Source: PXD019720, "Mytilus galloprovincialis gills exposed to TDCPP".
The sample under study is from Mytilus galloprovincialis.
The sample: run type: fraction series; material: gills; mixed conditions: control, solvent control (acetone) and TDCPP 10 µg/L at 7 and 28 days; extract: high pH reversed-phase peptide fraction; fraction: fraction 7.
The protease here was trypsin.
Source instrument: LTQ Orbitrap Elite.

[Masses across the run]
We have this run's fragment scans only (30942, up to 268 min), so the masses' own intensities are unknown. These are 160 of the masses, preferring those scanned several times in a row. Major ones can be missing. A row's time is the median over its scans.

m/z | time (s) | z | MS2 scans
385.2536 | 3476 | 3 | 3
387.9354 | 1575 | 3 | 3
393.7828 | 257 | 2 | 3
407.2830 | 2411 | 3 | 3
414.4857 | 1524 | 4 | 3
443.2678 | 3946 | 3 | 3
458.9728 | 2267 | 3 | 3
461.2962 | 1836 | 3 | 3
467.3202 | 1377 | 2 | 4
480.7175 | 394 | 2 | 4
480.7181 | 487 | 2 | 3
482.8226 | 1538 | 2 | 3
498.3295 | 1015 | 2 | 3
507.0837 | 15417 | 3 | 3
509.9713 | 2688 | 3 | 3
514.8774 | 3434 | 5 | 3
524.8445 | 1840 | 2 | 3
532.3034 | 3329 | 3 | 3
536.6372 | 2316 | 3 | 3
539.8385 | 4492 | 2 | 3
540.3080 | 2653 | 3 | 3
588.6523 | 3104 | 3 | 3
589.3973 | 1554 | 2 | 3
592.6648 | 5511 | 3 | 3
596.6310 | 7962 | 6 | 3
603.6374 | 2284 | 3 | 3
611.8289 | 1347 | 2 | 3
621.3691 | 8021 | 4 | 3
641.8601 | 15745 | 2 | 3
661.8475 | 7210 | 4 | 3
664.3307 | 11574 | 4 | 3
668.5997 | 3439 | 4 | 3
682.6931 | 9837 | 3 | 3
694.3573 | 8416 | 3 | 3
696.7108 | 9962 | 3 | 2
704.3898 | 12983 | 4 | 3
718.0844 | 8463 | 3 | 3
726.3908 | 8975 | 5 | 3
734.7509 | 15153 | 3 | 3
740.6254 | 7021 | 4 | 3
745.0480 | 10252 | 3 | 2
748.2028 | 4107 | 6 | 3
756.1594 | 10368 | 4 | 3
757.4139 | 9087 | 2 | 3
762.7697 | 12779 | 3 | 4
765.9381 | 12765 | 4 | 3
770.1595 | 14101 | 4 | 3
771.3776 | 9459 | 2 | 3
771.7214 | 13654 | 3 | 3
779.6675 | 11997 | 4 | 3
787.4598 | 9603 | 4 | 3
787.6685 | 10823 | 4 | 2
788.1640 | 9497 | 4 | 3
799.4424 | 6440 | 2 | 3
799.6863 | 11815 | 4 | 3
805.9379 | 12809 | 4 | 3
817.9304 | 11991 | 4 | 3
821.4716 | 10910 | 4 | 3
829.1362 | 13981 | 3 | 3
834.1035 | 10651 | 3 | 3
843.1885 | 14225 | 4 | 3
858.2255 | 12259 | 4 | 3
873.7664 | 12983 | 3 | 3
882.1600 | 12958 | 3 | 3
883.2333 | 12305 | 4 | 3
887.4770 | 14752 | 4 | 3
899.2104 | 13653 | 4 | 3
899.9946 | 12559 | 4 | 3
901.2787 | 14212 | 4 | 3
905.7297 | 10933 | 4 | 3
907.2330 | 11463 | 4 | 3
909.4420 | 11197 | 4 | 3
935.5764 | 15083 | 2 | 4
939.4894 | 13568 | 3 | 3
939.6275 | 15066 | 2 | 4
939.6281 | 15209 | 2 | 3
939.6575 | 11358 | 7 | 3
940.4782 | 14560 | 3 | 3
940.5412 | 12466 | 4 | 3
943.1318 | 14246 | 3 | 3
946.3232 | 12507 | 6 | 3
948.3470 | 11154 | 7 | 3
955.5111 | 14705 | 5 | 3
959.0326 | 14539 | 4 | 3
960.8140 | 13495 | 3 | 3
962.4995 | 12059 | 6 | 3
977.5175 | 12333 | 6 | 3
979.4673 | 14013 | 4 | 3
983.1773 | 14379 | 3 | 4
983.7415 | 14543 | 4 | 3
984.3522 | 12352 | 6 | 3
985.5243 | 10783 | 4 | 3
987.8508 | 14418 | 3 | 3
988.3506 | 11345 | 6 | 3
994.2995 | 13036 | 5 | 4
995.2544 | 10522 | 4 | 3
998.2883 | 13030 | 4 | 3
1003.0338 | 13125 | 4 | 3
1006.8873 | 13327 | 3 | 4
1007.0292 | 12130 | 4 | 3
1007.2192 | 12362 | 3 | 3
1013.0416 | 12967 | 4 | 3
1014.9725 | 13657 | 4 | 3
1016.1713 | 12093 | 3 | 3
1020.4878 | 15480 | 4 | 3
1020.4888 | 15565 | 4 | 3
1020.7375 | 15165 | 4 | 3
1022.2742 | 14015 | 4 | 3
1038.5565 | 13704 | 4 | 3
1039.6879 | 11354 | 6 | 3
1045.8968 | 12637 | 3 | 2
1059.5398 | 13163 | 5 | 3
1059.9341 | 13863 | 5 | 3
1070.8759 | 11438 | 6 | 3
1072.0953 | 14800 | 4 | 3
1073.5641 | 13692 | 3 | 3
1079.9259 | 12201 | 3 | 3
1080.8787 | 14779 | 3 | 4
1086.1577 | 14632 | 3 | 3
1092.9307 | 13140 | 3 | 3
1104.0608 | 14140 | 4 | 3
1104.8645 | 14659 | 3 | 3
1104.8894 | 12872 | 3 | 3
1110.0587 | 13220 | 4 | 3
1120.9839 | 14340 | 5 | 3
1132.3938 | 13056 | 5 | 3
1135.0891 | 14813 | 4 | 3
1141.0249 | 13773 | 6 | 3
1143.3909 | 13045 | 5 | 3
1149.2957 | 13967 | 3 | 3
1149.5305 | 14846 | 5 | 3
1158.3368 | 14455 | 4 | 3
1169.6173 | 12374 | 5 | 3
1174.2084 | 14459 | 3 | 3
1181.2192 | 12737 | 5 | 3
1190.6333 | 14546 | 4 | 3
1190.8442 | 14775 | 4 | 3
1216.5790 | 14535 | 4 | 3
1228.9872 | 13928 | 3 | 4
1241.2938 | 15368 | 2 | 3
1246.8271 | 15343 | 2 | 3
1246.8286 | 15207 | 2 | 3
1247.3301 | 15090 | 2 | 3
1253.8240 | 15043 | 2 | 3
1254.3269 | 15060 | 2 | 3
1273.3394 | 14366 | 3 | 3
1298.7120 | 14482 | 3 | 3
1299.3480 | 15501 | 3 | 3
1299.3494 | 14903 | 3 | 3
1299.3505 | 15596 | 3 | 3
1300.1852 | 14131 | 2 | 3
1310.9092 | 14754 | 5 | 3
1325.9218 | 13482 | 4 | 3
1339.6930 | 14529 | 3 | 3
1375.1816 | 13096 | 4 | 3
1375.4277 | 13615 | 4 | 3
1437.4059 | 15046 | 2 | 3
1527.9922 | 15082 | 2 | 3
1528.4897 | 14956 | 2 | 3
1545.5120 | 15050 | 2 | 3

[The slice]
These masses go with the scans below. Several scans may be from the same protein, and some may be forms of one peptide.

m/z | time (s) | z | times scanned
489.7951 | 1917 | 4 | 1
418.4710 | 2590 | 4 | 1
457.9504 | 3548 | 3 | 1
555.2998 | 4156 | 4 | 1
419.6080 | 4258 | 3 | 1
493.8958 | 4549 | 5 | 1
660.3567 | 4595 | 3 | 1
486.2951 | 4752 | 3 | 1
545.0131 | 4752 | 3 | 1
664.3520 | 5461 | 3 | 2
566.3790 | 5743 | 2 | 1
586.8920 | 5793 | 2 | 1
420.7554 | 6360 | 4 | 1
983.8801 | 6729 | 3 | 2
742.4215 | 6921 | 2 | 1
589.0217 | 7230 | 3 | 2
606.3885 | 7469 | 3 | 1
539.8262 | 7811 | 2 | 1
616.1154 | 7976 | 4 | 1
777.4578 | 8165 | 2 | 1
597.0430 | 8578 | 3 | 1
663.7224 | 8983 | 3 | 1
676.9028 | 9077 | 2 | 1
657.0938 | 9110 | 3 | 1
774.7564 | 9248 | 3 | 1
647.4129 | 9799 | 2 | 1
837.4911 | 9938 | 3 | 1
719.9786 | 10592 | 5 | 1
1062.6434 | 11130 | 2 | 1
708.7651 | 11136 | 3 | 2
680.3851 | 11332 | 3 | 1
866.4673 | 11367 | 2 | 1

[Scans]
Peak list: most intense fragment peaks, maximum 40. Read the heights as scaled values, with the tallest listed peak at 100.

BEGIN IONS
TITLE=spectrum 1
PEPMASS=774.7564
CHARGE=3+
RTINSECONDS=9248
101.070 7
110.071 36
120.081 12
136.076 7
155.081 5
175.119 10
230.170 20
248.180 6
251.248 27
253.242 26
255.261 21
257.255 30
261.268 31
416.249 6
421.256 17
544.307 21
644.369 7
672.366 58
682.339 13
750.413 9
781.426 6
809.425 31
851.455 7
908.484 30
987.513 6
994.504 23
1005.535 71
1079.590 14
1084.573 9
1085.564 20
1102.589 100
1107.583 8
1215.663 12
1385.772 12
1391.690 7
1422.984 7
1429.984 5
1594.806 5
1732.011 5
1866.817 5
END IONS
Peak annotations: Q immonium at 101.070, H immonium at 110.071, F immonium at 120.081, int. PG at 155.081, y(1)+ at 175.119, cleaved tag at 230.170, b(1)+ at 416.249, y(3)+ at 421.256, b(2)+ at 544.307, a(3)+ at 644.369, b(3)+ at 672.366, y(6)+ at 750.413, a(4)+ at 781.426, b(4)+ at 809.425, y(7)+ at 851.455, y(8)+ at 908.484, b(6)+ at 994.504, y(9)+ at 1005.535, a(7)+ at 1079.590, y(10)-H2O+ at 1084.573, y(10)-NH3+ at 1085.564, y(10)+ at 1102.589, b(7)+ at 1107.583, y(11)+ at 1215.663, y(13)+ at 1385.772
Peptide matches:
  [+229.1629]-WQQHQGLLPPGTTIDVFR, confident, 99%
From: WD40 repeat-containing protein SMU1 (MGAL_10B051320, A0A8B6H1G0)

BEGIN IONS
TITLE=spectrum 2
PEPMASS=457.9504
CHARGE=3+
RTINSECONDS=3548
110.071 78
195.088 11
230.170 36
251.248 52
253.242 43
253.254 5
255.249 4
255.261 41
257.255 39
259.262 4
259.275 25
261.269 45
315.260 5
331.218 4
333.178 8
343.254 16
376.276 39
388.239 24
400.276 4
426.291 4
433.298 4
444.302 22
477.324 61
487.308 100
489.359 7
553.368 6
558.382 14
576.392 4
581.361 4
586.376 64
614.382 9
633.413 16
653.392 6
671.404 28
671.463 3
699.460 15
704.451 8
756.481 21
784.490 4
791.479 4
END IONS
Peak annotations: H immonium at 110.071, cleaved tag at 230.170, a(1)+ at 315.260, b(1)+ at 343.254, y(1)+ at 376.276, b(2)-H2O+ at 426.291, b(2)+ at 444.302, y(2)+ at 489.359, a(3)+ at 553.368, y(3)-H2O+ at 558.382, y(3)+ at 576.392, b(3)+ at 581.361, y(4)+ at 633.413, y(5)+ at 704.451, y(6)+ at 791.479
Peptide matches:
  [+229.1629]-LTHSAGSLK[+229.1629], confident, 99%
From: Very long-chain specific acyl-CoA dehydrogenase, mitochondrial (MGAL_10B037094, A0A8B6BWA9)
Likely interfering peptide: [+229.1629]-TGVVIGHTK[+229.1629] (3+), giving b(2)+ at 388.239, y(2)+ at 477.324, b(3)+ at 487.308, b(4)+ at 586.376, y(3)+ at 614.382, y(4)+ at 671.404, b(5)+ at 699.460, b(6)+ at 756.481, y(5)+ at 784.490

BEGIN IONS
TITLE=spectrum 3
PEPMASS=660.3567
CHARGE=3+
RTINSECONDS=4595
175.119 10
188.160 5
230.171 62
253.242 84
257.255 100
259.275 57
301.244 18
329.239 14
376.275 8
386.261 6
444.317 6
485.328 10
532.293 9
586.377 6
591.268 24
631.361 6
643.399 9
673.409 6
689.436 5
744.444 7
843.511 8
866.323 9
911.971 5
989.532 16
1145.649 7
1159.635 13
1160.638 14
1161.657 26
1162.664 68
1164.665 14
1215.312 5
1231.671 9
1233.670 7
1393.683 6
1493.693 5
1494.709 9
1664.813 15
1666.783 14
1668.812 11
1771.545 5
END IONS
Peak annotations: y(1)+ at 175.119, cleaved tag at 230.171, a(1)+ at 301.244, b(1)+ at 329.239, b(2)+ at 386.261, b(3)+ at 485.328, b(4)+ at 586.377, y(4)+ at 591.268, b(5)+ at 643.399, y(6)+ at 866.323, y(9)+ at 1393.683
Peptide matches:
  [+229.1629]-VGVTGLK[+229.1629]C[+57.0215]DQC[+57.0215]QR, confident, 99%
From: Laminin, gamma 1 (MGAL_10B079776, A0A8B6GPC6)

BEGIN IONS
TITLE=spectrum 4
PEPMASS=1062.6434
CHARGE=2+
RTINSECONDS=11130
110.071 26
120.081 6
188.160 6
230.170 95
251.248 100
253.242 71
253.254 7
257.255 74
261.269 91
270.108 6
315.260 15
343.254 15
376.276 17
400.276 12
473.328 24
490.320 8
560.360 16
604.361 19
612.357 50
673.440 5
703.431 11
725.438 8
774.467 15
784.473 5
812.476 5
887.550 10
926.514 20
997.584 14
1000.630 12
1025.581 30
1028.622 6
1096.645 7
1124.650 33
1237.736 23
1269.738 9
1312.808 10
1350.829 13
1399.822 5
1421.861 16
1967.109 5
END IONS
Peak annotations: cleaved tag at 230.170, int. GPD at 270.108, a(1)+ at 315.260, b(1)+ at 343.254, y(1)+ at 376.276, b(2)+ at 400.276, y(2)+ at 490.320, y(3)+ at 604.361, b(4)+ at 612.357, y(4)+ at 703.431, b(5)+ at 725.438, y(5)+ at 774.467, a(6)+ at 784.473, b(6)+ at 812.476, y(6)+ at 887.550, b(8)+ at 926.514, a(9)+ at 997.584, y(7)+ at 1000.630, b(9)+ at 1025.581, b(10)+ at 1124.650, b(11)+ at 1237.736, y(11)+ at 1312.808, b(12)+ at 1350.829, b(13)+ at 1421.861
Peptide matches:
  [+229.1629]-LGPDISGGVVLLAVNNK[+229.1629], confident, 99%
From: V-type H+-transporting ATPase subunit E (MGAL_10B062376, A0A8B6C2G0)

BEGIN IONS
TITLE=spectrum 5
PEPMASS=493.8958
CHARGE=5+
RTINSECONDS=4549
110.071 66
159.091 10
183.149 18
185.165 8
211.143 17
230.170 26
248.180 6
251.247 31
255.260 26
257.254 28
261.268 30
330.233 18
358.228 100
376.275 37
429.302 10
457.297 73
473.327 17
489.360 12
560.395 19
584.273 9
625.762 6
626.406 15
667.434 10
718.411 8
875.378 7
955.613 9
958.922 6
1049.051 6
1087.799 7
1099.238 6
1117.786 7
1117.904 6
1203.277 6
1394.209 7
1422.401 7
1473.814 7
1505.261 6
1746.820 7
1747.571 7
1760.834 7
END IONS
Peak annotations: H immonium at 110.071, int. PL-CO at 183.149, int. PL at 211.143, cleaved tag at 230.170, y(4)++ at 330.233, b(1)+ at 358.228, y(1)+ at 376.275, a(2)+ at 429.302, b(2)+ at 457.297, y(2)+ at 489.360, y(3)+ at 560.395, b(4)+ at 667.434, y(7)+ at 955.613
Peptide matches:
  [+229.1629]-QVPLVEAHHNRPQAVALK[+229.1629], fairly confident, 90%
From: KH domain-containing, RNA-binding, signal transduction-associated protein 2 (MGAL_10B024109, A0A8B6BSC1)

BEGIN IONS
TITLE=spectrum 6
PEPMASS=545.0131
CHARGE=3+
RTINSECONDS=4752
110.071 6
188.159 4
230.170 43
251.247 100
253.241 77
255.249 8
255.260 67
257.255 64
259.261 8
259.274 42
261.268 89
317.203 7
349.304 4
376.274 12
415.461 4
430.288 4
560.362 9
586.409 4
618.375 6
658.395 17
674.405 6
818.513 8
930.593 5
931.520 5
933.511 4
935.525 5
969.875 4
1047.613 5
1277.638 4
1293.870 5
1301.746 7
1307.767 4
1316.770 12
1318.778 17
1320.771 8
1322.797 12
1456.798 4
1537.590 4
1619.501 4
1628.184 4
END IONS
Peak annotations: cleaved tag at 230.170, b(1)+ at 317.203, y(1)+ at 376.274, b(2)+ at 430.288, y(3)+ at 618.375, b(4)+ at 658.395
Peptide matches:
  [+229.1629]-SILDK[+229.1629]NQK[+229.1629], fairly confident, 90%
From: Kinesin-like protein 6 (MGAL_10B076304, A0A8B6FW02)

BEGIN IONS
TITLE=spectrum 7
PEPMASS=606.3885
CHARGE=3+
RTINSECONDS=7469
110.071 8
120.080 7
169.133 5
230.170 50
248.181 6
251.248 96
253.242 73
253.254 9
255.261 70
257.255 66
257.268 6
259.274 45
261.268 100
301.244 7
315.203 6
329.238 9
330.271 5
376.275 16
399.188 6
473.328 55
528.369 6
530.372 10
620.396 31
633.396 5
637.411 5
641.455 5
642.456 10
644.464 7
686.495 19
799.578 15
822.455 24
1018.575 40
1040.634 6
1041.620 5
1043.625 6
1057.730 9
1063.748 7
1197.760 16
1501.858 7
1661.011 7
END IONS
Peak annotations: F immonium at 120.080, cleaved tag at 230.170, a(1)+ at 301.244, b(1)+ at 329.238, y(1)+ at 376.275, int. PVSD at 399.188, y(2)+ at 473.328, y(3)+ at 620.396, b(2)+ at 686.495, b(3)+ at 799.578, y(5)+ at 822.455, y(7)+ at 1018.575, b(7)+ at 1197.760
Peptide matches:
  [+229.1629]-VK[+229.1629]IPVSDFPK[+229.1629], confident, 99%
From: KH domain-containing, RNA-binding, signal transduction-associated protein 2 (MGAL_10B024109, A0A8B6BSC1)

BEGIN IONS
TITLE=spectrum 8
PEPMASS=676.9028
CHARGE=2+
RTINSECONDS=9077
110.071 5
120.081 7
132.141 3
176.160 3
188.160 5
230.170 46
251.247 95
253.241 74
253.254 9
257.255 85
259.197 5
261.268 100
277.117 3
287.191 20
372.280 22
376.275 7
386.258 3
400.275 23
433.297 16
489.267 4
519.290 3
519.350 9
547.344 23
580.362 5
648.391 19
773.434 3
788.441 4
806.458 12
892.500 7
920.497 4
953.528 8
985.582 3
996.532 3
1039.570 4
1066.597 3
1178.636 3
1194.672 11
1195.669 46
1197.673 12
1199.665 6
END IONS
Peak annotations: F immonium at 120.081, cleaved tag at 230.170, a(1)+ at 259.197, b(1)+ at 287.191, a(2)+ at 372.280, y(1)+ at 376.275, b(2)+ at 400.275, y(2)+ at 433.297, a(3)+ at 519.350, b(3)+ at 547.344, y(3)+ at 580.362, b(5)+ at 773.434, y(5)-H2O+ at 788.441, y(5)+ at 806.458, b(6)+ at 920.497, y(6)+ at 953.528
Peptide matches:
  [+229.1629]-GIFEPFGK[+229.1629], confident, 99%
From: RNA-binding protein 39 (MGAL_10B015729, A0A8B6GHX5)

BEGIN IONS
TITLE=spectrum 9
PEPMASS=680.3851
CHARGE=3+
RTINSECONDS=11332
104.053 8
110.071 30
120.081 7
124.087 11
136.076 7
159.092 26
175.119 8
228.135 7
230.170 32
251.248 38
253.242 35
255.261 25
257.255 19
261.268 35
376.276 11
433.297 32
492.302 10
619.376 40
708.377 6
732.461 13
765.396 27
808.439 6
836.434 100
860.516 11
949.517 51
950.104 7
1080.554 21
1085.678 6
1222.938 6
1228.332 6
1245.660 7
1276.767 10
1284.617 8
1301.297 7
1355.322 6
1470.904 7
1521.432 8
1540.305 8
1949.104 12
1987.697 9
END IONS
Peak annotations: M immonium at 104.053, Y immonium at 136.076, W immonium at 159.092, int. VQ at 228.135, cleaved tag at 230.170, y(1)+ at 376.276, y(2)+ at 433.297, b(2)+ at 492.302, y(3)+ at 619.376, b(4)+ at 708.377, y(4)+ at 732.461, b(5)+ at 765.396, a(6)+ at 808.439, b(6)+ at 836.434, y(5)+ at 860.516, b(7)+ at 949.517, b(8)+ at 1080.554
Peptide matches:
  [+229.1629]-YVSEGAIMVQIWGK[+229.1629], confident, 99%
From: Kinesin-like protein 6 (MGAL_10B076304, A0A8B6FW02)

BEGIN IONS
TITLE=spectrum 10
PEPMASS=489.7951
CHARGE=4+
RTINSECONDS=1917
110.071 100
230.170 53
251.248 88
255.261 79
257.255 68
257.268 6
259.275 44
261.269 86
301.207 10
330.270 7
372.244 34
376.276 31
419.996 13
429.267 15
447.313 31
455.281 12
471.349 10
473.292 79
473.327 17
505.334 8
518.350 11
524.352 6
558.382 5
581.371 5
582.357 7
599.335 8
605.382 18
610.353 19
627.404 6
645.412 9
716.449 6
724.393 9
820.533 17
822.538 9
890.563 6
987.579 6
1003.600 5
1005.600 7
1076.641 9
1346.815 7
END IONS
Peak annotations: H immonium at 110.071, cleaved tag at 230.170, b(1)+ at 301.207, b(2)+ at 372.244, y(1)+ at 376.276, b(3)-H2O+ at 455.281, b(3)+ at 473.292, y(5)++ at 524.352, y(6)++ at 581.371, a(4)+ at 582.357, b(4)+ at 610.353, b(5)+ at 724.393, y(8)+ at 1346.815
Peptide matches:
  [+229.1629]-AATHNANTNVK[+229.1629]K[+229.1629], confident, 99%
From: Kinesin-like protein 6 (MGAL_10B076304, A0A8B6FW02)

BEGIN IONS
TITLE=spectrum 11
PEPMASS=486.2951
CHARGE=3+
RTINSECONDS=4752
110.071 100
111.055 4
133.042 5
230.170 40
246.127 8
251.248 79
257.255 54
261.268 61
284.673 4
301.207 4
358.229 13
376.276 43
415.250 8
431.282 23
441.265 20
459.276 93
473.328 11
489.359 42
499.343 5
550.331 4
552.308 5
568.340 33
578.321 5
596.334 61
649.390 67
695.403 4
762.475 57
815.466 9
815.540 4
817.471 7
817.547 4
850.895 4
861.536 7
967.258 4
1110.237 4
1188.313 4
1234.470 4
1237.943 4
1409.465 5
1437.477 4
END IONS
Peak annotations: H immonium at 110.071, C(cam) immonium at 133.042, cleaved tag at 230.170, b(1)+ at 301.207, b(2)+ at 358.229, y(1)+ at 376.276, b(3)-H2O+ at 441.265, b(3)+ at 459.276, y(2)+ at 489.359, y(7)++ at 550.331, a(4)+ at 568.340, b(4)-H2O+ at 578.321, b(4)+ at 596.334, y(3)+ at 649.390, b(5)+ at 695.403, y(4)+ at 762.475, y(5)+ at 861.536
Peptide matches:
  [+229.1629]-AGTHVLC[+57.0215]IK[+229.1629], confident, 99%
From: Pyruvate carboxylase (MGAL_10B041924, A0A8B6G4G5)

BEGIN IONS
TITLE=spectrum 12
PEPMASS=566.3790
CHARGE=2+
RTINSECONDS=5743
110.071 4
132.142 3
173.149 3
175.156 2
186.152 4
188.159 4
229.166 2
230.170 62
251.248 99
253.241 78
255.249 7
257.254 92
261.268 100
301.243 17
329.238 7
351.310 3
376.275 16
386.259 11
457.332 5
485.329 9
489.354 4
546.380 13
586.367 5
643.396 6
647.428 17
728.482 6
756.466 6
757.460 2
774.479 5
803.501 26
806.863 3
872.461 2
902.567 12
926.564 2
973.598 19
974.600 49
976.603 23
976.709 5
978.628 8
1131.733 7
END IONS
Compared with scan 3, the neutral mass is about 847.30 Da lighter. Recurring here: scan 3's b(1)+, b(2)+, b(3)+ and b(5)+. Moved by the same mass: that scan's y(9)+ to 546.380 (y(3)+ here).
Peak annotations: cleaved tag at 230.170, a(1)+ at 301.243, b(1)+ at 329.238, y(1)+ at 376.275, b(2)+ at 386.259, a(3)+ at 457.332, b(3)+ at 485.329, y(2)+ at 489.354, y(3)+ at 546.380, b(5)+ at 643.396, y(4)+ at 647.428, y(5)-H2O+ at 728.482
Peptide matches:
  [+229.1629]-VGVTGLK[+229.1629], confident, 99%
From: Laminin, gamma 1 (MGAL_10B079776, A0A8B6GPC6)

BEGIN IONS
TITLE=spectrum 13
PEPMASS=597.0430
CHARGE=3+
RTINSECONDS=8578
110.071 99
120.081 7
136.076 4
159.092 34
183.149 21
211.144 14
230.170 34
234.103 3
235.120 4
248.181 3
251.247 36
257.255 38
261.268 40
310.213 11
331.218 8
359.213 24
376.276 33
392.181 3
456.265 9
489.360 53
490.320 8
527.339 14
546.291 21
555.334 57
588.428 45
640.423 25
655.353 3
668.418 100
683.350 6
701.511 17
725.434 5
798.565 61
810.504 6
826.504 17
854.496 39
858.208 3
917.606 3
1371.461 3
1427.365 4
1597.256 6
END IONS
Peak annotations: H immonium at 110.071, W immonium at 159.092, int. PI-CO at 183.149, int. PI at 211.144, cleaved tag at 230.170, int. HP at 235.120, int. PVI at 310.213, a(1)+ at 331.218, b(1)+ at 359.213, y(1)+ at 376.276, b(2)+ at 456.265, y(2)+ at 489.360, a(3)+ at 527.339, b(3)+ at 555.334, y(3)+ at 588.428, a(4)+ at 640.423, b(4)+ at 668.418, y(4)+ at 701.511, y(5)+ at 798.565, a(5)+ at 826.504, b(5)+ at 854.496
Peptide matches:
  [+229.1629]-EPVIWHPIVLK[+229.1629], confident, 99%
From: Carboxylesterase type B domain-containing protein (MGAL_10B023110, A0A8B6DZ22)

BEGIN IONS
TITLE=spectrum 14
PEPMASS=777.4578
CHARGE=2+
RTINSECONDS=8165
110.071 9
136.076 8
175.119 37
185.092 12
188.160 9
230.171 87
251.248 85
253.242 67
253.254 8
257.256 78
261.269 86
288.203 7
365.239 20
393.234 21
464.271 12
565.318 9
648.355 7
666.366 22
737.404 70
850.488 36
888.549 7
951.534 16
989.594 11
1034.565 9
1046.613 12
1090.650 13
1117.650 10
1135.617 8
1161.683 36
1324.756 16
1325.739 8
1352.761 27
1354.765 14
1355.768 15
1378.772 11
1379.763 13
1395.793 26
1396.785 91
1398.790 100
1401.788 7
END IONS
Peak annotations: Y immonium at 136.076, y(1)+ at 175.119, cleaved tag at 230.171, y(2)+ at 288.203, a(1)+ at 365.239, b(1)+ at 393.234, b(2)+ at 464.271, b(3)+ at 565.318, b(4)-H2O+ at 648.355, b(4)+ at 666.366, b(5)+ at 737.404, b(6)+ at 850.488, y(8)+ at 888.549, b(7)+ at 951.534, y(9)+ at 989.594, b(8)-H2O+ at 1034.565, y(10)+ at 1090.650, b(9)-H2O+ at 1135.617, y(11)+ at 1161.683
Peptide matches:
  [+229.1629]-YATTAITTTILR, confident, 99%
From: Aspartyl aminopeptidase (MGAL_10B022580, A0A8B6CUP0)

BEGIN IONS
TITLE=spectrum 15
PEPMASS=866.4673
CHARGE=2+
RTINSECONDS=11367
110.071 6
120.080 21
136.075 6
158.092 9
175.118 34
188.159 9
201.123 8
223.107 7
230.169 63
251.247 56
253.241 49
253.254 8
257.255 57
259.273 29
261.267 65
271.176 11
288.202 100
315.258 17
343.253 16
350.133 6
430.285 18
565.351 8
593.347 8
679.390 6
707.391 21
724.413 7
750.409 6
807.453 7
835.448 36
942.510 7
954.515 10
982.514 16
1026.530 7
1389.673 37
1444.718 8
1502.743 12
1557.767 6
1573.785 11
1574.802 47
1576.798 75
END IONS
Peak annotations: F immonium at 120.080, Y immonium at 136.075, y(1)-NH3+ at 158.092, y(1)+ at 175.118, cleaved tag at 230.169, y(2)-NH3+ at 271.176, y(2)+ at 288.202, a(1)+ at 315.258, b(1)+ at 343.253, int. SFD at 350.133, b(2)+ at 430.285, a(3)+ at 565.351, b(3)+ at 593.347, a(4)+ at 679.390, b(4)+ at 707.391, y(6)+ at 750.409, a(5)+ at 807.453, b(5)+ at 835.448, a(6)+ at 954.515, b(6)+ at 982.514, y(11)+ at 1389.673, b(10)+ at 1444.718
Peptide matches:
  [+229.1629]-LSYNQFLSFDLR, confident, 99%
From: Laminin, gamma 1 (MGAL_10B079776, A0A8B6GPC6)

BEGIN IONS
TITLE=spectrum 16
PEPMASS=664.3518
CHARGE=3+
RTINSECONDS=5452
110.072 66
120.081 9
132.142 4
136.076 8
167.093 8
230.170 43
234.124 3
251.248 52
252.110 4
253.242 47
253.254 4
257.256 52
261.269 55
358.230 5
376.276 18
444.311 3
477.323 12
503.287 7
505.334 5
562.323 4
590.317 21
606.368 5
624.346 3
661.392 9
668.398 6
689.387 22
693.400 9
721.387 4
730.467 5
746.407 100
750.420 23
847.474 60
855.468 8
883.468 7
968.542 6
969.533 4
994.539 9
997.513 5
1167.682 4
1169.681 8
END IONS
Peak annotations: H immonium at 110.072, F immonium at 120.081, cleaved tag at 230.170, int. HN at 252.110, y(1)+ at 376.276, y(2)+ at 477.323, b(2)+ at 503.287, a(3)+ at 562.323, b(3)+ at 590.317, y(3)+ at 606.368, a(4)+ at 661.392, b(4)+ at 689.387, y(4)+ at 693.400, b(5)+ at 746.407, y(5)+ at 750.420, y(6)+ at 847.474, a(6)+ at 855.468, b(6)+ at 883.468, y(7)+ at 994.539, b(7)+ at 997.513
Peptide matches:
  [+229.1629]-IC[+57.0215]SVGHNFPGSETK[+229.1629], confident, 99%
From: long-chain-fatty-acid--CoA ligase (MGAL_10B048638, A0A8B6BSQ7)

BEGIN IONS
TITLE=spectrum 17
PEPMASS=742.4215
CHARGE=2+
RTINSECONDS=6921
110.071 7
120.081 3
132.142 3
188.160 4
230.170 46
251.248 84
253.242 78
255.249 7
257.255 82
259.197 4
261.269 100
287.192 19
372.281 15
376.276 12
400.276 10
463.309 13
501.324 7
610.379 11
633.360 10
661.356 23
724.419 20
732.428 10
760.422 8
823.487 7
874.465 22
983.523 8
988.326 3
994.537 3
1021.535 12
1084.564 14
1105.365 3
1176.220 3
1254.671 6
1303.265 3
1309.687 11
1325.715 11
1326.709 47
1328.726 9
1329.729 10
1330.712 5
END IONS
Peak annotations: F immonium at 120.081, cleaved tag at 230.170, a(1)+ at 259.197, b(1)+ at 287.192, a(2)+ at 372.281, y(1)+ at 376.276, b(2)+ at 400.276, y(2)+ at 463.309, b(3)+ at 501.324, y(3)+ at 610.379, a(4)+ at 633.360, b(4)+ at 661.356, y(4)+ at 724.419, a(5)+ at 732.428, b(5)+ at 760.422, y(5)+ at 823.487, b(6)+ at 874.465, y(6)+ at 983.523, b(7)+ at 1021.535, y(7)+ at 1084.564
Peptide matches:
  [+229.1629]-GITC[+57.0215]VNFSK[+229.1629], confident, 99%
From: WD40 repeat-containing protein SMU1 (MGAL_10B051320, A0A8B6H1G0)

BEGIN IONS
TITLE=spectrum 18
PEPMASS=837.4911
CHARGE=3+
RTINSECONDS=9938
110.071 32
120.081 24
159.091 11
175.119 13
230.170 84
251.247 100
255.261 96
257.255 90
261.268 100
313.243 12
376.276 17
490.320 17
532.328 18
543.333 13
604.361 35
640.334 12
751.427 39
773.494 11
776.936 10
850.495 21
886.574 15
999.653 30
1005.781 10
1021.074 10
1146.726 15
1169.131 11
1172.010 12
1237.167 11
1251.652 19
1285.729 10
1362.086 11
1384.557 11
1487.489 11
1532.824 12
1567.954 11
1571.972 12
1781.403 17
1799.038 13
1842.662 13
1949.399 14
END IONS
Peak annotations: F immonium at 120.081, cleaved tag at 230.170, y(1)+ at 376.276, y(2)+ at 490.320, y(3)+ at 604.361, y(4)+ at 751.427, b(3)+ at 773.494, y(5)+ at 850.495, b(4)+ at 886.574, b(5)+ at 999.653, b(6)+ at 1146.726, y(9)+ at 1251.652
Peptide matches:
  [+229.1629]-GK[+229.1629]EILFLSENAVFNNK[+229.1629], confident, 99%
From: glucose-6-phosphate 1-epimerase (MGAL_10B009087, A0A8B6ES54)

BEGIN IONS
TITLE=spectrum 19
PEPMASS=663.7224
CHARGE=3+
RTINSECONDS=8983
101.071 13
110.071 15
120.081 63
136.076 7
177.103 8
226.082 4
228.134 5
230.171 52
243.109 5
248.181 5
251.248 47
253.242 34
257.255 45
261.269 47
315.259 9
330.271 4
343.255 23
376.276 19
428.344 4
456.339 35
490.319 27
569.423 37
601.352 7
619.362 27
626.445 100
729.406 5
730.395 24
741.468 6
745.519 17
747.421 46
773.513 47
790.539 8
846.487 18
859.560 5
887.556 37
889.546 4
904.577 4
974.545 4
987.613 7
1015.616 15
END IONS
Peak annotations: Q immonium at 101.071, F immonium at 120.081, int. QV at 228.134, cleaved tag at 230.171, int. NQ at 243.109, a(1)+ at 315.259, b(1)+ at 343.255, y(1)+ at 376.276, a(2)+ at 428.344, b(2)+ at 456.339, y(2)+ at 490.319, b(3)+ at 569.423, y(3)-H2O+ at 601.352, y(3)+ at 619.362, b(4)+ at 626.445, y(4)-H2O+ at 729.406, y(4)-NH3+ at 730.395, a(5)+ at 745.519, y(4)+ at 747.421, b(5)+ at 773.513, y(5)+ at 846.487, a(6)+ at 859.560, b(6)+ at 887.556, y(6)+ at 974.545, a(7)+ at 987.613, b(7)+ at 1015.616
Peptide matches:
  [+229.1629]-ILLGFNQQVQENK[+229.1629], confident, 99%
From: Laminin, gamma 1 (MGAL_10B079776, A0A8B6GPC6)

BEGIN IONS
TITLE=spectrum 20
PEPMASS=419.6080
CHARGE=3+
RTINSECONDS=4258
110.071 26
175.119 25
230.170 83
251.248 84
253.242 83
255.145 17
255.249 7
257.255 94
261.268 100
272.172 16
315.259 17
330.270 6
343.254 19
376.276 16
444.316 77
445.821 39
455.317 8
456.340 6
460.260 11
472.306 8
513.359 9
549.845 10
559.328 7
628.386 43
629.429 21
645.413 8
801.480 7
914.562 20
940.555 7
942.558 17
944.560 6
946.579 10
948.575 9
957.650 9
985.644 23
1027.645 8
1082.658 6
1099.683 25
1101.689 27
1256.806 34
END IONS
Peak annotations: y(1)+ at 175.119, cleaved tag at 230.170, y(2)-NH3+ at 255.145, y(2)+ at 272.172, a(1)+ at 315.259, b(1)+ at 343.254, b(2)+ at 456.340, b(3)+ at 513.359, b(4)+ at 628.386, y(3)+ at 629.429, y(5)+ at 801.480, y(6)+ at 914.562, a(5)+ at 957.650, b(5)+ at 985.644, precursor+ at 1256.806
Peptide matches:
  [+229.1629]-ILGDK[+229.1629]PR, confident, 99%
From: Pyruvate carboxylase (MGAL_10B041924, A0A8B6G4G5)

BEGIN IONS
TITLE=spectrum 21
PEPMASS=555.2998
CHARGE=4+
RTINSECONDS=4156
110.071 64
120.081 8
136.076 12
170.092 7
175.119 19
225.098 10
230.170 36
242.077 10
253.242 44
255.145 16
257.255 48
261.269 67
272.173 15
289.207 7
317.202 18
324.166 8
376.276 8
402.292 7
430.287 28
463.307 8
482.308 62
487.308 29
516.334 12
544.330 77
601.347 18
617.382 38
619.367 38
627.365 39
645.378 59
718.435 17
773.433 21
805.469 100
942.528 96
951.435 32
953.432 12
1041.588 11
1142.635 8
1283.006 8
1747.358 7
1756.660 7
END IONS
Peak annotations: H immonium at 110.071, y(1)+ at 175.119, int. HS at 225.098, cleaved tag at 230.170, y(2)-NH3+ at 255.145, y(2)+ at 272.173, a(1)+ at 289.207, b(1)+ at 317.202, int. VHS at 324.166, a(2)+ at 402.292, b(2)+ at 430.287, y(4)+ at 482.308, b(3)+ at 487.308, a(4)+ at 516.334, b(4)+ at 544.330, a(5)+ at 617.382, y(5)+ at 619.367, b(5)-H2O+ at 627.365, b(5)+ at 645.378, y(6)+ at 718.435, b(7)+ at 773.433, y(7)+ at 805.469, y(8)+ at 942.528, y(9)+ at 1041.588, y(10)+ at 1142.635
Peptide matches:
  [+229.1629]-SLGGTAGSDTTVHSVHPLPR, confident, 99%
From: WD40 repeat-containing protein SMU1 (MGAL_10B051320, A0A8B6H1G0)

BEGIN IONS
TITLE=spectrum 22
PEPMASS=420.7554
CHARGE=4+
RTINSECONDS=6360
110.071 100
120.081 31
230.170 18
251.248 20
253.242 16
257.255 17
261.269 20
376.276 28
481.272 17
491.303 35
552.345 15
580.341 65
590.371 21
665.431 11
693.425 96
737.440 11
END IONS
Peak annotations: H immonium at 110.071, F immonium at 120.081, cleaved tag at 230.170, y(1)+ at 376.276, b(3)+ at 481.272, y(2)+ at 491.303, a(4)+ at 552.345, b(4)+ at 580.341, y(3)+ at 590.371, a(5)+ at 665.431, b(5)+ at 693.425, y(4)+ at 737.440
Peptide matches:
  [+229.1629]-HGGVLHLFVDK[+229.1629], confident, 99%
From: RNA-binding protein 39 (MGAL_10B015729, A0A8B6GHX5)

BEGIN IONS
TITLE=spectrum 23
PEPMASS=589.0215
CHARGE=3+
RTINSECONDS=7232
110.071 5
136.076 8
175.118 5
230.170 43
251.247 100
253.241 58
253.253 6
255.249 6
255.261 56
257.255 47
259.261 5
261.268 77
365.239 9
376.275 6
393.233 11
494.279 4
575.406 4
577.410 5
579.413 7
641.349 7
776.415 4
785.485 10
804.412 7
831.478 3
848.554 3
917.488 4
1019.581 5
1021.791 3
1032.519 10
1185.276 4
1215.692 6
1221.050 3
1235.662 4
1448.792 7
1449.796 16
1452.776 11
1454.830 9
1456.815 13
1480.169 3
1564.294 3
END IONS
Peak annotations: Y immonium at 136.076, cleaved tag at 230.170, a(1)+ at 365.239, y(1)+ at 376.275, b(1)+ at 393.233, b(2)+ at 494.279, b(3)+ at 641.349, a(4)+ at 776.415, b(4)+ at 804.412, y(3)+ at 848.554, b(5)+ at 917.488, b(6)+ at 1032.519
Peptide matches:
  [+229.1629]-YTFYLDK[+229.1629]K[+229.1629], fairly confident, 90%
From: Kinesin-like protein 6 (MGAL_10B076304, A0A8B6FW02)

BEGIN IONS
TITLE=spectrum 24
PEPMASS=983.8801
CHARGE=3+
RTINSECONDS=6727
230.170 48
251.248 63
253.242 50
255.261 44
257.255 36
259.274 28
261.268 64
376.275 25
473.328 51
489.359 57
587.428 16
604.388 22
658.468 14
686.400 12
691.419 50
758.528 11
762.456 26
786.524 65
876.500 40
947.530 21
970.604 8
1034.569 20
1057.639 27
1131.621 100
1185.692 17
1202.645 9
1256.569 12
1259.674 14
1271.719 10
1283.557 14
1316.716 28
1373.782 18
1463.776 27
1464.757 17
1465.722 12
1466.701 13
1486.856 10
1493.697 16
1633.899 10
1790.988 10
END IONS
Peak annotations: cleaved tag at 230.170, y(1)+ at 376.275, y(2)+ at 489.359, b(1)+ at 587.428, y(3)+ at 604.388, b(2)+ at 658.468, y(4)+ at 691.419, a(3)+ at 758.528, y(5)+ at 762.456, b(3)+ at 786.524, y(6)+ at 876.500, y(7)+ at 947.530, b(5)+ at 970.604, y(8)+ at 1034.569, b(6)+ at 1057.639, y(9)+ at 1131.621, b(7)+ at 1185.692, y(10)+ at 1202.645, y(11)+ at 1259.674, y(12)+ at 1316.716, b(9)+ at 1373.782, y(13)+ at 1463.776, b(10)+ at 1486.856
Peptide matches:
  [+229.1629]-K[+229.1629]AQPSSQSTIFGGAPSANASDLK[+229.1629], confident, 99%
From: Microtubule-associated protein Jupiter (MGAL_10B036561, A0A8B6CE16)

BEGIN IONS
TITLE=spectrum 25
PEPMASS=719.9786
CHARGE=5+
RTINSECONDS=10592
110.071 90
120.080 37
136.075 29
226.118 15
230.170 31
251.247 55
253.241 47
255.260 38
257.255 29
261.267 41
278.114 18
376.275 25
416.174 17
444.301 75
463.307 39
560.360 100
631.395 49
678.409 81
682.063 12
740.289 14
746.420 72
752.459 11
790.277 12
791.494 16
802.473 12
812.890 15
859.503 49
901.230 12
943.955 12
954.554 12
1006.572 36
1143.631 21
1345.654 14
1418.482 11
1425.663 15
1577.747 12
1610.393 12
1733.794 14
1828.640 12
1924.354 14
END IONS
Peak annotations: H immonium at 110.071, F immonium at 120.080, Y immonium at 136.075, int. PQ at 226.118, cleaved tag at 230.170, int. YN at 278.114, y(1)+ at 376.275, int. HMF at 416.174, b(2)+ at 444.301, y(2)+ at 463.307, y(3)+ at 560.360, y(4)+ at 631.395, b(4)+ at 678.409, y(5)+ at 746.420, b(5)+ at 791.494, y(6)+ at 859.503, b(6)+ at 954.554, y(7)+ at 1006.572, y(8)+ at 1143.631
Peptide matches:
  [+229.1629]-TIPHIYNLNMDPQLTGHMFHFLDAPSK[+229.1629], fairly confident, 90%
From: Kinesin-like protein 6 (MGAL_10B076304, A0A8B6FW02)

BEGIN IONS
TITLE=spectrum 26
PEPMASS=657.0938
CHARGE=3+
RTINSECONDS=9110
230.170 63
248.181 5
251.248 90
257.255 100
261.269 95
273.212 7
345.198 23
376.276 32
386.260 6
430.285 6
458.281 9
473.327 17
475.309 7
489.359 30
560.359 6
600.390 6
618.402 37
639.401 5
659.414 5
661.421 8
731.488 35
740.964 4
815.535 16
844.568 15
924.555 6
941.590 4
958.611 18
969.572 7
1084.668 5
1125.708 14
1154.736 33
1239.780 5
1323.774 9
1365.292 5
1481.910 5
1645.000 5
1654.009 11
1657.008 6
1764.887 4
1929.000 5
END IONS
Peak annotations: cleaved tag at 230.170, b(1)+ at 345.198, y(1)+ at 376.276, a(2)+ at 430.285, b(2)+ at 458.281, y(2)+ at 489.359, y(3)-H2O+ at 600.390, y(3)+ at 618.402, y(4)+ at 731.488, b(9)++ at 740.964, b(3)+ at 815.535, y(5)+ at 844.568, y(6)-NH3+ at 941.590, y(6)+ at 958.611, b(6)+ at 1125.708, y(8)+ at 1154.736
Peptide matches:
  [+229.1629]-DLK[+229.1629]PVNLLEIK[+229.1629], confident, 99%
From: inositol-phosphate phosphatase (MGAL_10B081357, A0A8B6HK39)

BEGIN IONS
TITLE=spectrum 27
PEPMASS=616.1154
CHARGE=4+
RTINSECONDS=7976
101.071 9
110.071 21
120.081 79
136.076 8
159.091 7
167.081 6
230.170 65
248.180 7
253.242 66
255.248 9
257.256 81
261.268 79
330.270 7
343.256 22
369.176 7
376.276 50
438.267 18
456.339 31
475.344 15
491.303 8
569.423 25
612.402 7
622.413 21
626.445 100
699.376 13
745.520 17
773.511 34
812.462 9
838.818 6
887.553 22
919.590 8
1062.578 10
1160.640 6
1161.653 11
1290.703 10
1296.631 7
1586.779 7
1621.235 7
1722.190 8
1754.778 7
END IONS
Relative to scan 19, this peptide measures about 472.29 Da heavier. The peaks in common include that scan's b(1)+, b(2)+, b(3)+, b(4)+, b(5)+, b(6)+ and y(1)+.
Peak annotations: Q immonium at 101.071, F immonium at 120.081, cleaved tag at 230.170, b(1)+ at 343.256, y(1)+ at 376.276, b(2)+ at 456.339, y(2)+ at 491.303, b(3)+ at 569.423, b(4)+ at 626.445, a(5)+ at 745.520, b(5)+ at 773.511, b(6)+ at 887.553
Peptide matches:
  [+229.1629]-ILLGFNQQVQENK[+229.1629]DK[+229.1629], confident, 99%
From: Laminin, gamma 1 (MGAL_10B079776, A0A8B6GPC6)

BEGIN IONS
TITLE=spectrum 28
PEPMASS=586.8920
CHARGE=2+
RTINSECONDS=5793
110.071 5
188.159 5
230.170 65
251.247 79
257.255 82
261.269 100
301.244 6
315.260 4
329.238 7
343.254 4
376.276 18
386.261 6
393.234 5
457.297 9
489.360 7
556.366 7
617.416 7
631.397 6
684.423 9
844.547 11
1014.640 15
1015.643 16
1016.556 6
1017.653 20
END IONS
Peak annotations: cleaved tag at 230.170, a(1)+ at 301.244, b(1)+ at 329.238, y(1)+ at 376.276, b(2)+ at 386.261, b(3)+ at 457.297, y(2)+ at 489.360, b(4)+ at 556.366, y(3)+ at 617.416, b(5)+ at 684.423, y(6)+ at 844.547
Peptide matches:
  [+229.1629]-VGAVQLK[+229.1629], fairly confident, 90%
From: Uncharacterized protein (MGAL_10B042898, A0A8B6G341)

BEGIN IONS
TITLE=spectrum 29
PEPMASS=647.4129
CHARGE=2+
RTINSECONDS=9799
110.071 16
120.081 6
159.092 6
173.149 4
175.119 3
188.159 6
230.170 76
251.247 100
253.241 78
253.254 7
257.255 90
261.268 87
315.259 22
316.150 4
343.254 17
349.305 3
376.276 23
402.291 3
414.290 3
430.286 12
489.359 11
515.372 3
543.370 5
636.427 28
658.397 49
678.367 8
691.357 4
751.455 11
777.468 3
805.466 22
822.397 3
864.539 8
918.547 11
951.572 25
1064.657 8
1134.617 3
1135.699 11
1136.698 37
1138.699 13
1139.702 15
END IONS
Peak annotations: F immonium at 120.081, cleaved tag at 230.170, a(1)+ at 315.259, int. SLD at 316.150, b(1)+ at 343.254, y(1)+ at 376.276, a(2)+ at 402.291, b(2)+ at 430.286, y(2)+ at 489.359, a(3)+ at 515.372, b(3)+ at 543.370, y(3)+ at 636.427, b(4)+ at 658.397, y(4)+ at 751.455, a(5)+ at 777.468, b(5)+ at 805.466, y(5)+ at 864.539, b(6)+ at 918.547, y(6)+ at 951.572
Peptide matches:
  [+229.1629]-ISLDFIK[+229.1629], confident, 99%
From: DNA endonuclease RBBP8 (MGAL_10B029839, A0A8B6EYW9)

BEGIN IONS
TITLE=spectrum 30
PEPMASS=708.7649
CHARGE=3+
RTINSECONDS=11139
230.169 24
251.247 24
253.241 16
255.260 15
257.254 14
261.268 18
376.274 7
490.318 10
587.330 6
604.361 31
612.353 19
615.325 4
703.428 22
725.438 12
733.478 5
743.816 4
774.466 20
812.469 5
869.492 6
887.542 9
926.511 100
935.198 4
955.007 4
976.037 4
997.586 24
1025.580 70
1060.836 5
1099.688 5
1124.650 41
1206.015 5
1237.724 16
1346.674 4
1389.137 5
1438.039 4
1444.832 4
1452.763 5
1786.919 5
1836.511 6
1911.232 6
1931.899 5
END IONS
Same neutral mass as scan 4, at another charge and at about the same time. The peaks in common include scan 4's b(10)+, b(11)+, y(1)+, y(2)+, y(3)+, y(4)+, y(5)+ and y(6)+.
Peak annotations: cleaved tag at 230.169, y(1)+ at 376.274, y(2)+ at 490.318, y(3)-NH3+ at 587.330, y(3)+ at 604.361, b(4)+ at 612.353, y(4)+ at 703.428, b(5)+ at 725.438, y(5)+ at 774.466, b(6)+ at 812.469, b(7)+ at 869.492, y(6)+ at 887.542, b(8)+ at 926.511, a(9)+ at 997.586, b(9)+ at 1025.580, b(10)+ at 1124.650, b(11)+ at 1237.724
Peptide matches:
  [+229.1629]-LGPDISGGVVLLAVNNK[+229.1629], confident, 99%
From: V-type H+-transporting ATPase subunit E (MGAL_10B062376, A0A8B6C2G0)

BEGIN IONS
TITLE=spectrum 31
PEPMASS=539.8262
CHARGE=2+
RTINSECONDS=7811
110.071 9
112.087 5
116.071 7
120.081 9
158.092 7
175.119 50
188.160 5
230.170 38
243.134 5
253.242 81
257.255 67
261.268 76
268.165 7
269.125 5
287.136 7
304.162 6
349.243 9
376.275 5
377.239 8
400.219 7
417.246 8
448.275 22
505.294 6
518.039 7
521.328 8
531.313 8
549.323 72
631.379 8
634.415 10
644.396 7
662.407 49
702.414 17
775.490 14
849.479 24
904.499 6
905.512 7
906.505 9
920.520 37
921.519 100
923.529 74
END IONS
Peak annotations: R-NH3 immonium at 112.087, F immonium at 120.081, y(1)-NH3+ at 158.092, y(1)+ at 175.119, cleaved tag at 230.170, y(2)-NH3+ at 287.136, y(2)+ at 304.162, a(1)+ at 349.243, b(1)+ at 377.239, y(3)-NH3+ at 400.219, y(3)+ at 417.246, b(2)+ at 448.275, a(3)+ at 521.328, precursor-NH3++ at 531.313, b(3)+ at 549.323, y(5)+ at 631.379, a(4)+ at 634.415, b(4)-H2O+ at 644.396, b(4)+ at 662.407, y(6)+ at 702.414, b(5)+ at 775.490
Peptide matches:
  [+229.1629]-FATLLER, confident, 99%
From: aldehyde dehydrogenase (NAD(+)) (MGAL_10B092380A, A0A8B6DRQ8)

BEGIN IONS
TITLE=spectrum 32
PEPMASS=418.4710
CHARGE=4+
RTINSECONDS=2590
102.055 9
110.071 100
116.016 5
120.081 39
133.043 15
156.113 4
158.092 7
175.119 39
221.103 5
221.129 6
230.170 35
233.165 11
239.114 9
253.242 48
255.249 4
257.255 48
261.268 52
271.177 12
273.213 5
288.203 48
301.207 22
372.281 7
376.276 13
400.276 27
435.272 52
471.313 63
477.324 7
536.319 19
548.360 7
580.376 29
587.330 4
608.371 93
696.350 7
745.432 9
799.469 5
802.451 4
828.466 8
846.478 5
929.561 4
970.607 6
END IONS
Peak annotations: E immonium at 102.055, H immonium at 110.071, F immonium at 120.081, C(cam) immonium at 133.043, y(1)-NH3+ at 158.092, y(1)+ at 175.119, int. HT-H2O at 221.103, cleaved tag at 230.170, int. HT at 239.114, y(2)-NH3+ at 271.177, a(1)+ at 273.213, y(2)+ at 288.203, b(1)+ at 301.207, a(2)+ at 372.281, b(2)+ at 400.276, y(3)+ at 435.272, b(3)+ at 471.313, y(4)+ at 536.319, a(4)+ at 580.376, b(4)+ at 608.371, y(5)+ at 696.350, b(5)+ at 745.432, b(6)-H2O+ at 828.466, b(6)+ at 846.478
Peptide matches:
  [+229.1629]-AVAHHTEC[+57.0215]TFIR, confident, 99%
From: 26S proteasome regulatory subunit T6 (MGAL_10B071667, A0A8B6D762)

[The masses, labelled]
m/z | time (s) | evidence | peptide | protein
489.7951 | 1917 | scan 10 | [+229.1629]-AATHNANTNVK[+229.1629]K[+229.1629] | Kinesin-like protein 6 (A0A8B6FW02)
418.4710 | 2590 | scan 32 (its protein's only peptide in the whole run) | [+229.1629]-AVAHHTEC[+57.0215]TFIR | 26S proteasome regulatory subunit T6 (A0A8B6D762) (rests on one peptide)
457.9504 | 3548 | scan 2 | [+229.1629]-LTHSAGSLK[+229.1629] | Very long-chain specific acyl-CoA dehydrogenase, mitochondrial (A0A8B6BWA9)
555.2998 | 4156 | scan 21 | [+229.1629]-SLGGTAGSDTTVHSVHPLPR | WD40 repeat-containing protein SMU1 (A0A8B6H1G0)
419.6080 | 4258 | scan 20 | [+229.1629]-ILGDK[+229.1629]PR | Pyruvate carboxylase (A0A8B6G4G5)
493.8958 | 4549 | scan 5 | [+229.1629]-QVPLVEAHHNRPQAVALK[+229.1629] | KH domain-containing, RNA-binding, signal transduction-associated protein 2 (A0A8B6BSC1)
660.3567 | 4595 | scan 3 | [+229.1629]-VGVTGLK[+229.1629]C[+57.0215]DQC[+57.0215]QR | Laminin, gamma 1 (A0A8B6GPC6)
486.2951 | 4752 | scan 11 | [+229.1629]-AGTHVLC[+57.0215]IK[+229.1629] | Pyruvate carboxylase (A0A8B6G4G5)
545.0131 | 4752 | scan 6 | [+229.1629]-SILDK[+229.1629]NQK[+229.1629] | Kinesin-like protein 6 (A0A8B6FW02)
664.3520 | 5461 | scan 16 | [+229.1629]-IC[+57.0215]SVGHNFPGSETK[+229.1629] | long-chain-fatty-acid--CoA ligase (A0A8B6BSQ7)
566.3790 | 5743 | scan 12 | [+229.1629]-VGVTGLK[+229.1629] | Laminin, gamma 1 (A0A8B6GPC6)
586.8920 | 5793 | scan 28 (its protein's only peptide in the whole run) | [+229.1629]-VGAVQLK[+229.1629] | Uncharacterized protein (A0A8B6G341) (rests on one peptide)
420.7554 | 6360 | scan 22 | [+229.1629]-HGGVLHLFVDK[+229.1629] | RNA-binding protein 39 (A0A8B6GHX5)
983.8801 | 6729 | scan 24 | [+229.1629]-K[+229.1629]AQPSSQSTIFGGAPSANASDLK[+229.1629] | Microtubule-associated protein Jupiter (A0A8B6CE16)
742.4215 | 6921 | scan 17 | [+229.1629]-GITC[+57.0215]VNFSK[+229.1629] | WD40 repeat-containing protein SMU1 (A0A8B6H1G0)
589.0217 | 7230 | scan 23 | [+229.1629]-YTFYLDK[+229.1629]K[+229.1629] | Kinesin-like protein 6 (A0A8B6FW02)
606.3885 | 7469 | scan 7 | [+229.1629]-VK[+229.1629]IPVSDFPK[+229.1629] | KH domain-containing, RNA-binding, signal transduction-associated protein 2 (A0A8B6BSC1)
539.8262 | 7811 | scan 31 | [+229.1629]-FATLLER | aldehyde dehydrogenase (NAD(+)) (A0A8B6DRQ8)
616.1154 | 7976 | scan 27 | [+229.1629]-ILLGFNQQVQENK[+229.1629]DK[+229.1629] | Laminin, gamma 1 (A0A8B6GPC6)
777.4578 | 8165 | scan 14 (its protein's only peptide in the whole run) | [+229.1629]-YATTAITTTILR | Aspartyl aminopeptidase (A0A8B6CUP0) (rests on one peptide)
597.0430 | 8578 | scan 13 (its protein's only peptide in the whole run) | [+229.1629]-EPVIWHPIVLK[+229.1629] | Carboxylesterase type B domain-containing protein (A0A8B6DZ22) (rests on one peptide)
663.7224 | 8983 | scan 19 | [+229.1629]-ILLGFNQQVQENK[+229.1629] | Laminin, gamma 1 (A0A8B6GPC6)
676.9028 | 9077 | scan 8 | [+229.1629]-GIFEPFGK[+229.1629] | RNA-binding protein 39 (A0A8B6GHX5)
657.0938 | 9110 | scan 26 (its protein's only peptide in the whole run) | [+229.1629]-DLK[+229.1629]PVNLLEIK[+229.1629] | inositol-phosphate phosphatase (A0A8B6HK39) (rests on one peptide)
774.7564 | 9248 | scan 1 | [+229.1629]-WQQHQGLLPPGTTIDVFR | WD40 repeat-containing protein SMU1 (A0A8B6H1G0)
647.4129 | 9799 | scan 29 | [+229.1629]-ISLDFIK[+229.1629] | DNA endonuclease RBBP8 (A0A8B6EYW9)
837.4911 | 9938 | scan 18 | [+229.1629]-GK[+229.1629]EILFLSENAVFNNK[+229.1629] | glucose-6-phosphate 1-epimerase (A0A8B6ES54)
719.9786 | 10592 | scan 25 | [+229.1629]-TIPHIYNLNMDPQLTGHMFHFLDAPSK[+229.1629] | Kinesin-like protein 6 (A0A8B6FW02)
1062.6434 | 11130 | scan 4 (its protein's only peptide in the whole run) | [+229.1629]-LGPDISGGVVLLAVNNK[+229.1629] | V-type H+-transporting ATPase subunit E (A0A8B6C2G0) (rests on one peptide)
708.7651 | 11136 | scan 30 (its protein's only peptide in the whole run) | [+229.1629]-LGPDISGGVVLLAVNNK[+229.1629] | V-type H+-transporting ATPase subunit E (A0A8B6C2G0) (rests on one peptide)
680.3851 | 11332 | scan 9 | [+229.1629]-YVSEGAIMVQIWGK[+229.1629] | Kinesin-like protein 6 (A0A8B6FW02)
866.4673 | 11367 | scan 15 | [+229.1629]-LSYNQFLSFDLR | Laminin, gamma 1 (A0A8B6GPC6)

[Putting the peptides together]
- Scans 1, 17 and 21: 3 peptides of WD40 repeat-containing protein SMU1 (MGAL_10B051320, A0A8B6H1G0). These scans cover residues 171-188, 309-317 and 389-408 of its 513 residues.
- Scans 3, 12, 15, 19 and 27: 5 peptides of Laminin, gamma 1 (MGAL_10B079776, A0A8B6GPC6). These scans cover residues 593-604, 981-993 and 1400-1414 of its 1643 residues.
- Scans 5 and 7: 2 peptides of KH domain-containing, RNA-binding, signal transduction-associated protein 2 (MGAL_10B024109, A0A8B6BSC1). These scans cover residues 99-126 of its 411 residues.
- Scans 6, 9, 10, 23 and 25: 5 peptides of Kinesin-like protein 6 (MGAL_10B076304, A0A8B6FW02). These scans cover residues 396-403, 435-461, 773-780, 813-826 and 850-861 of its 1037 residues.
- Scans 8 and 22: 2 peptides of RNA-binding protein 39 (MGAL_10B015729, A0A8B6GHX5). These scans cover residues 267-274 and 459-469 of its 553 residues.
- Scans 11 and 20: 2 peptides of Pyruvate carboxylase (MGAL_10B041924, A0A8B6G4G5). These scans cover residues 299-307 and 533-539 of its 748 residues.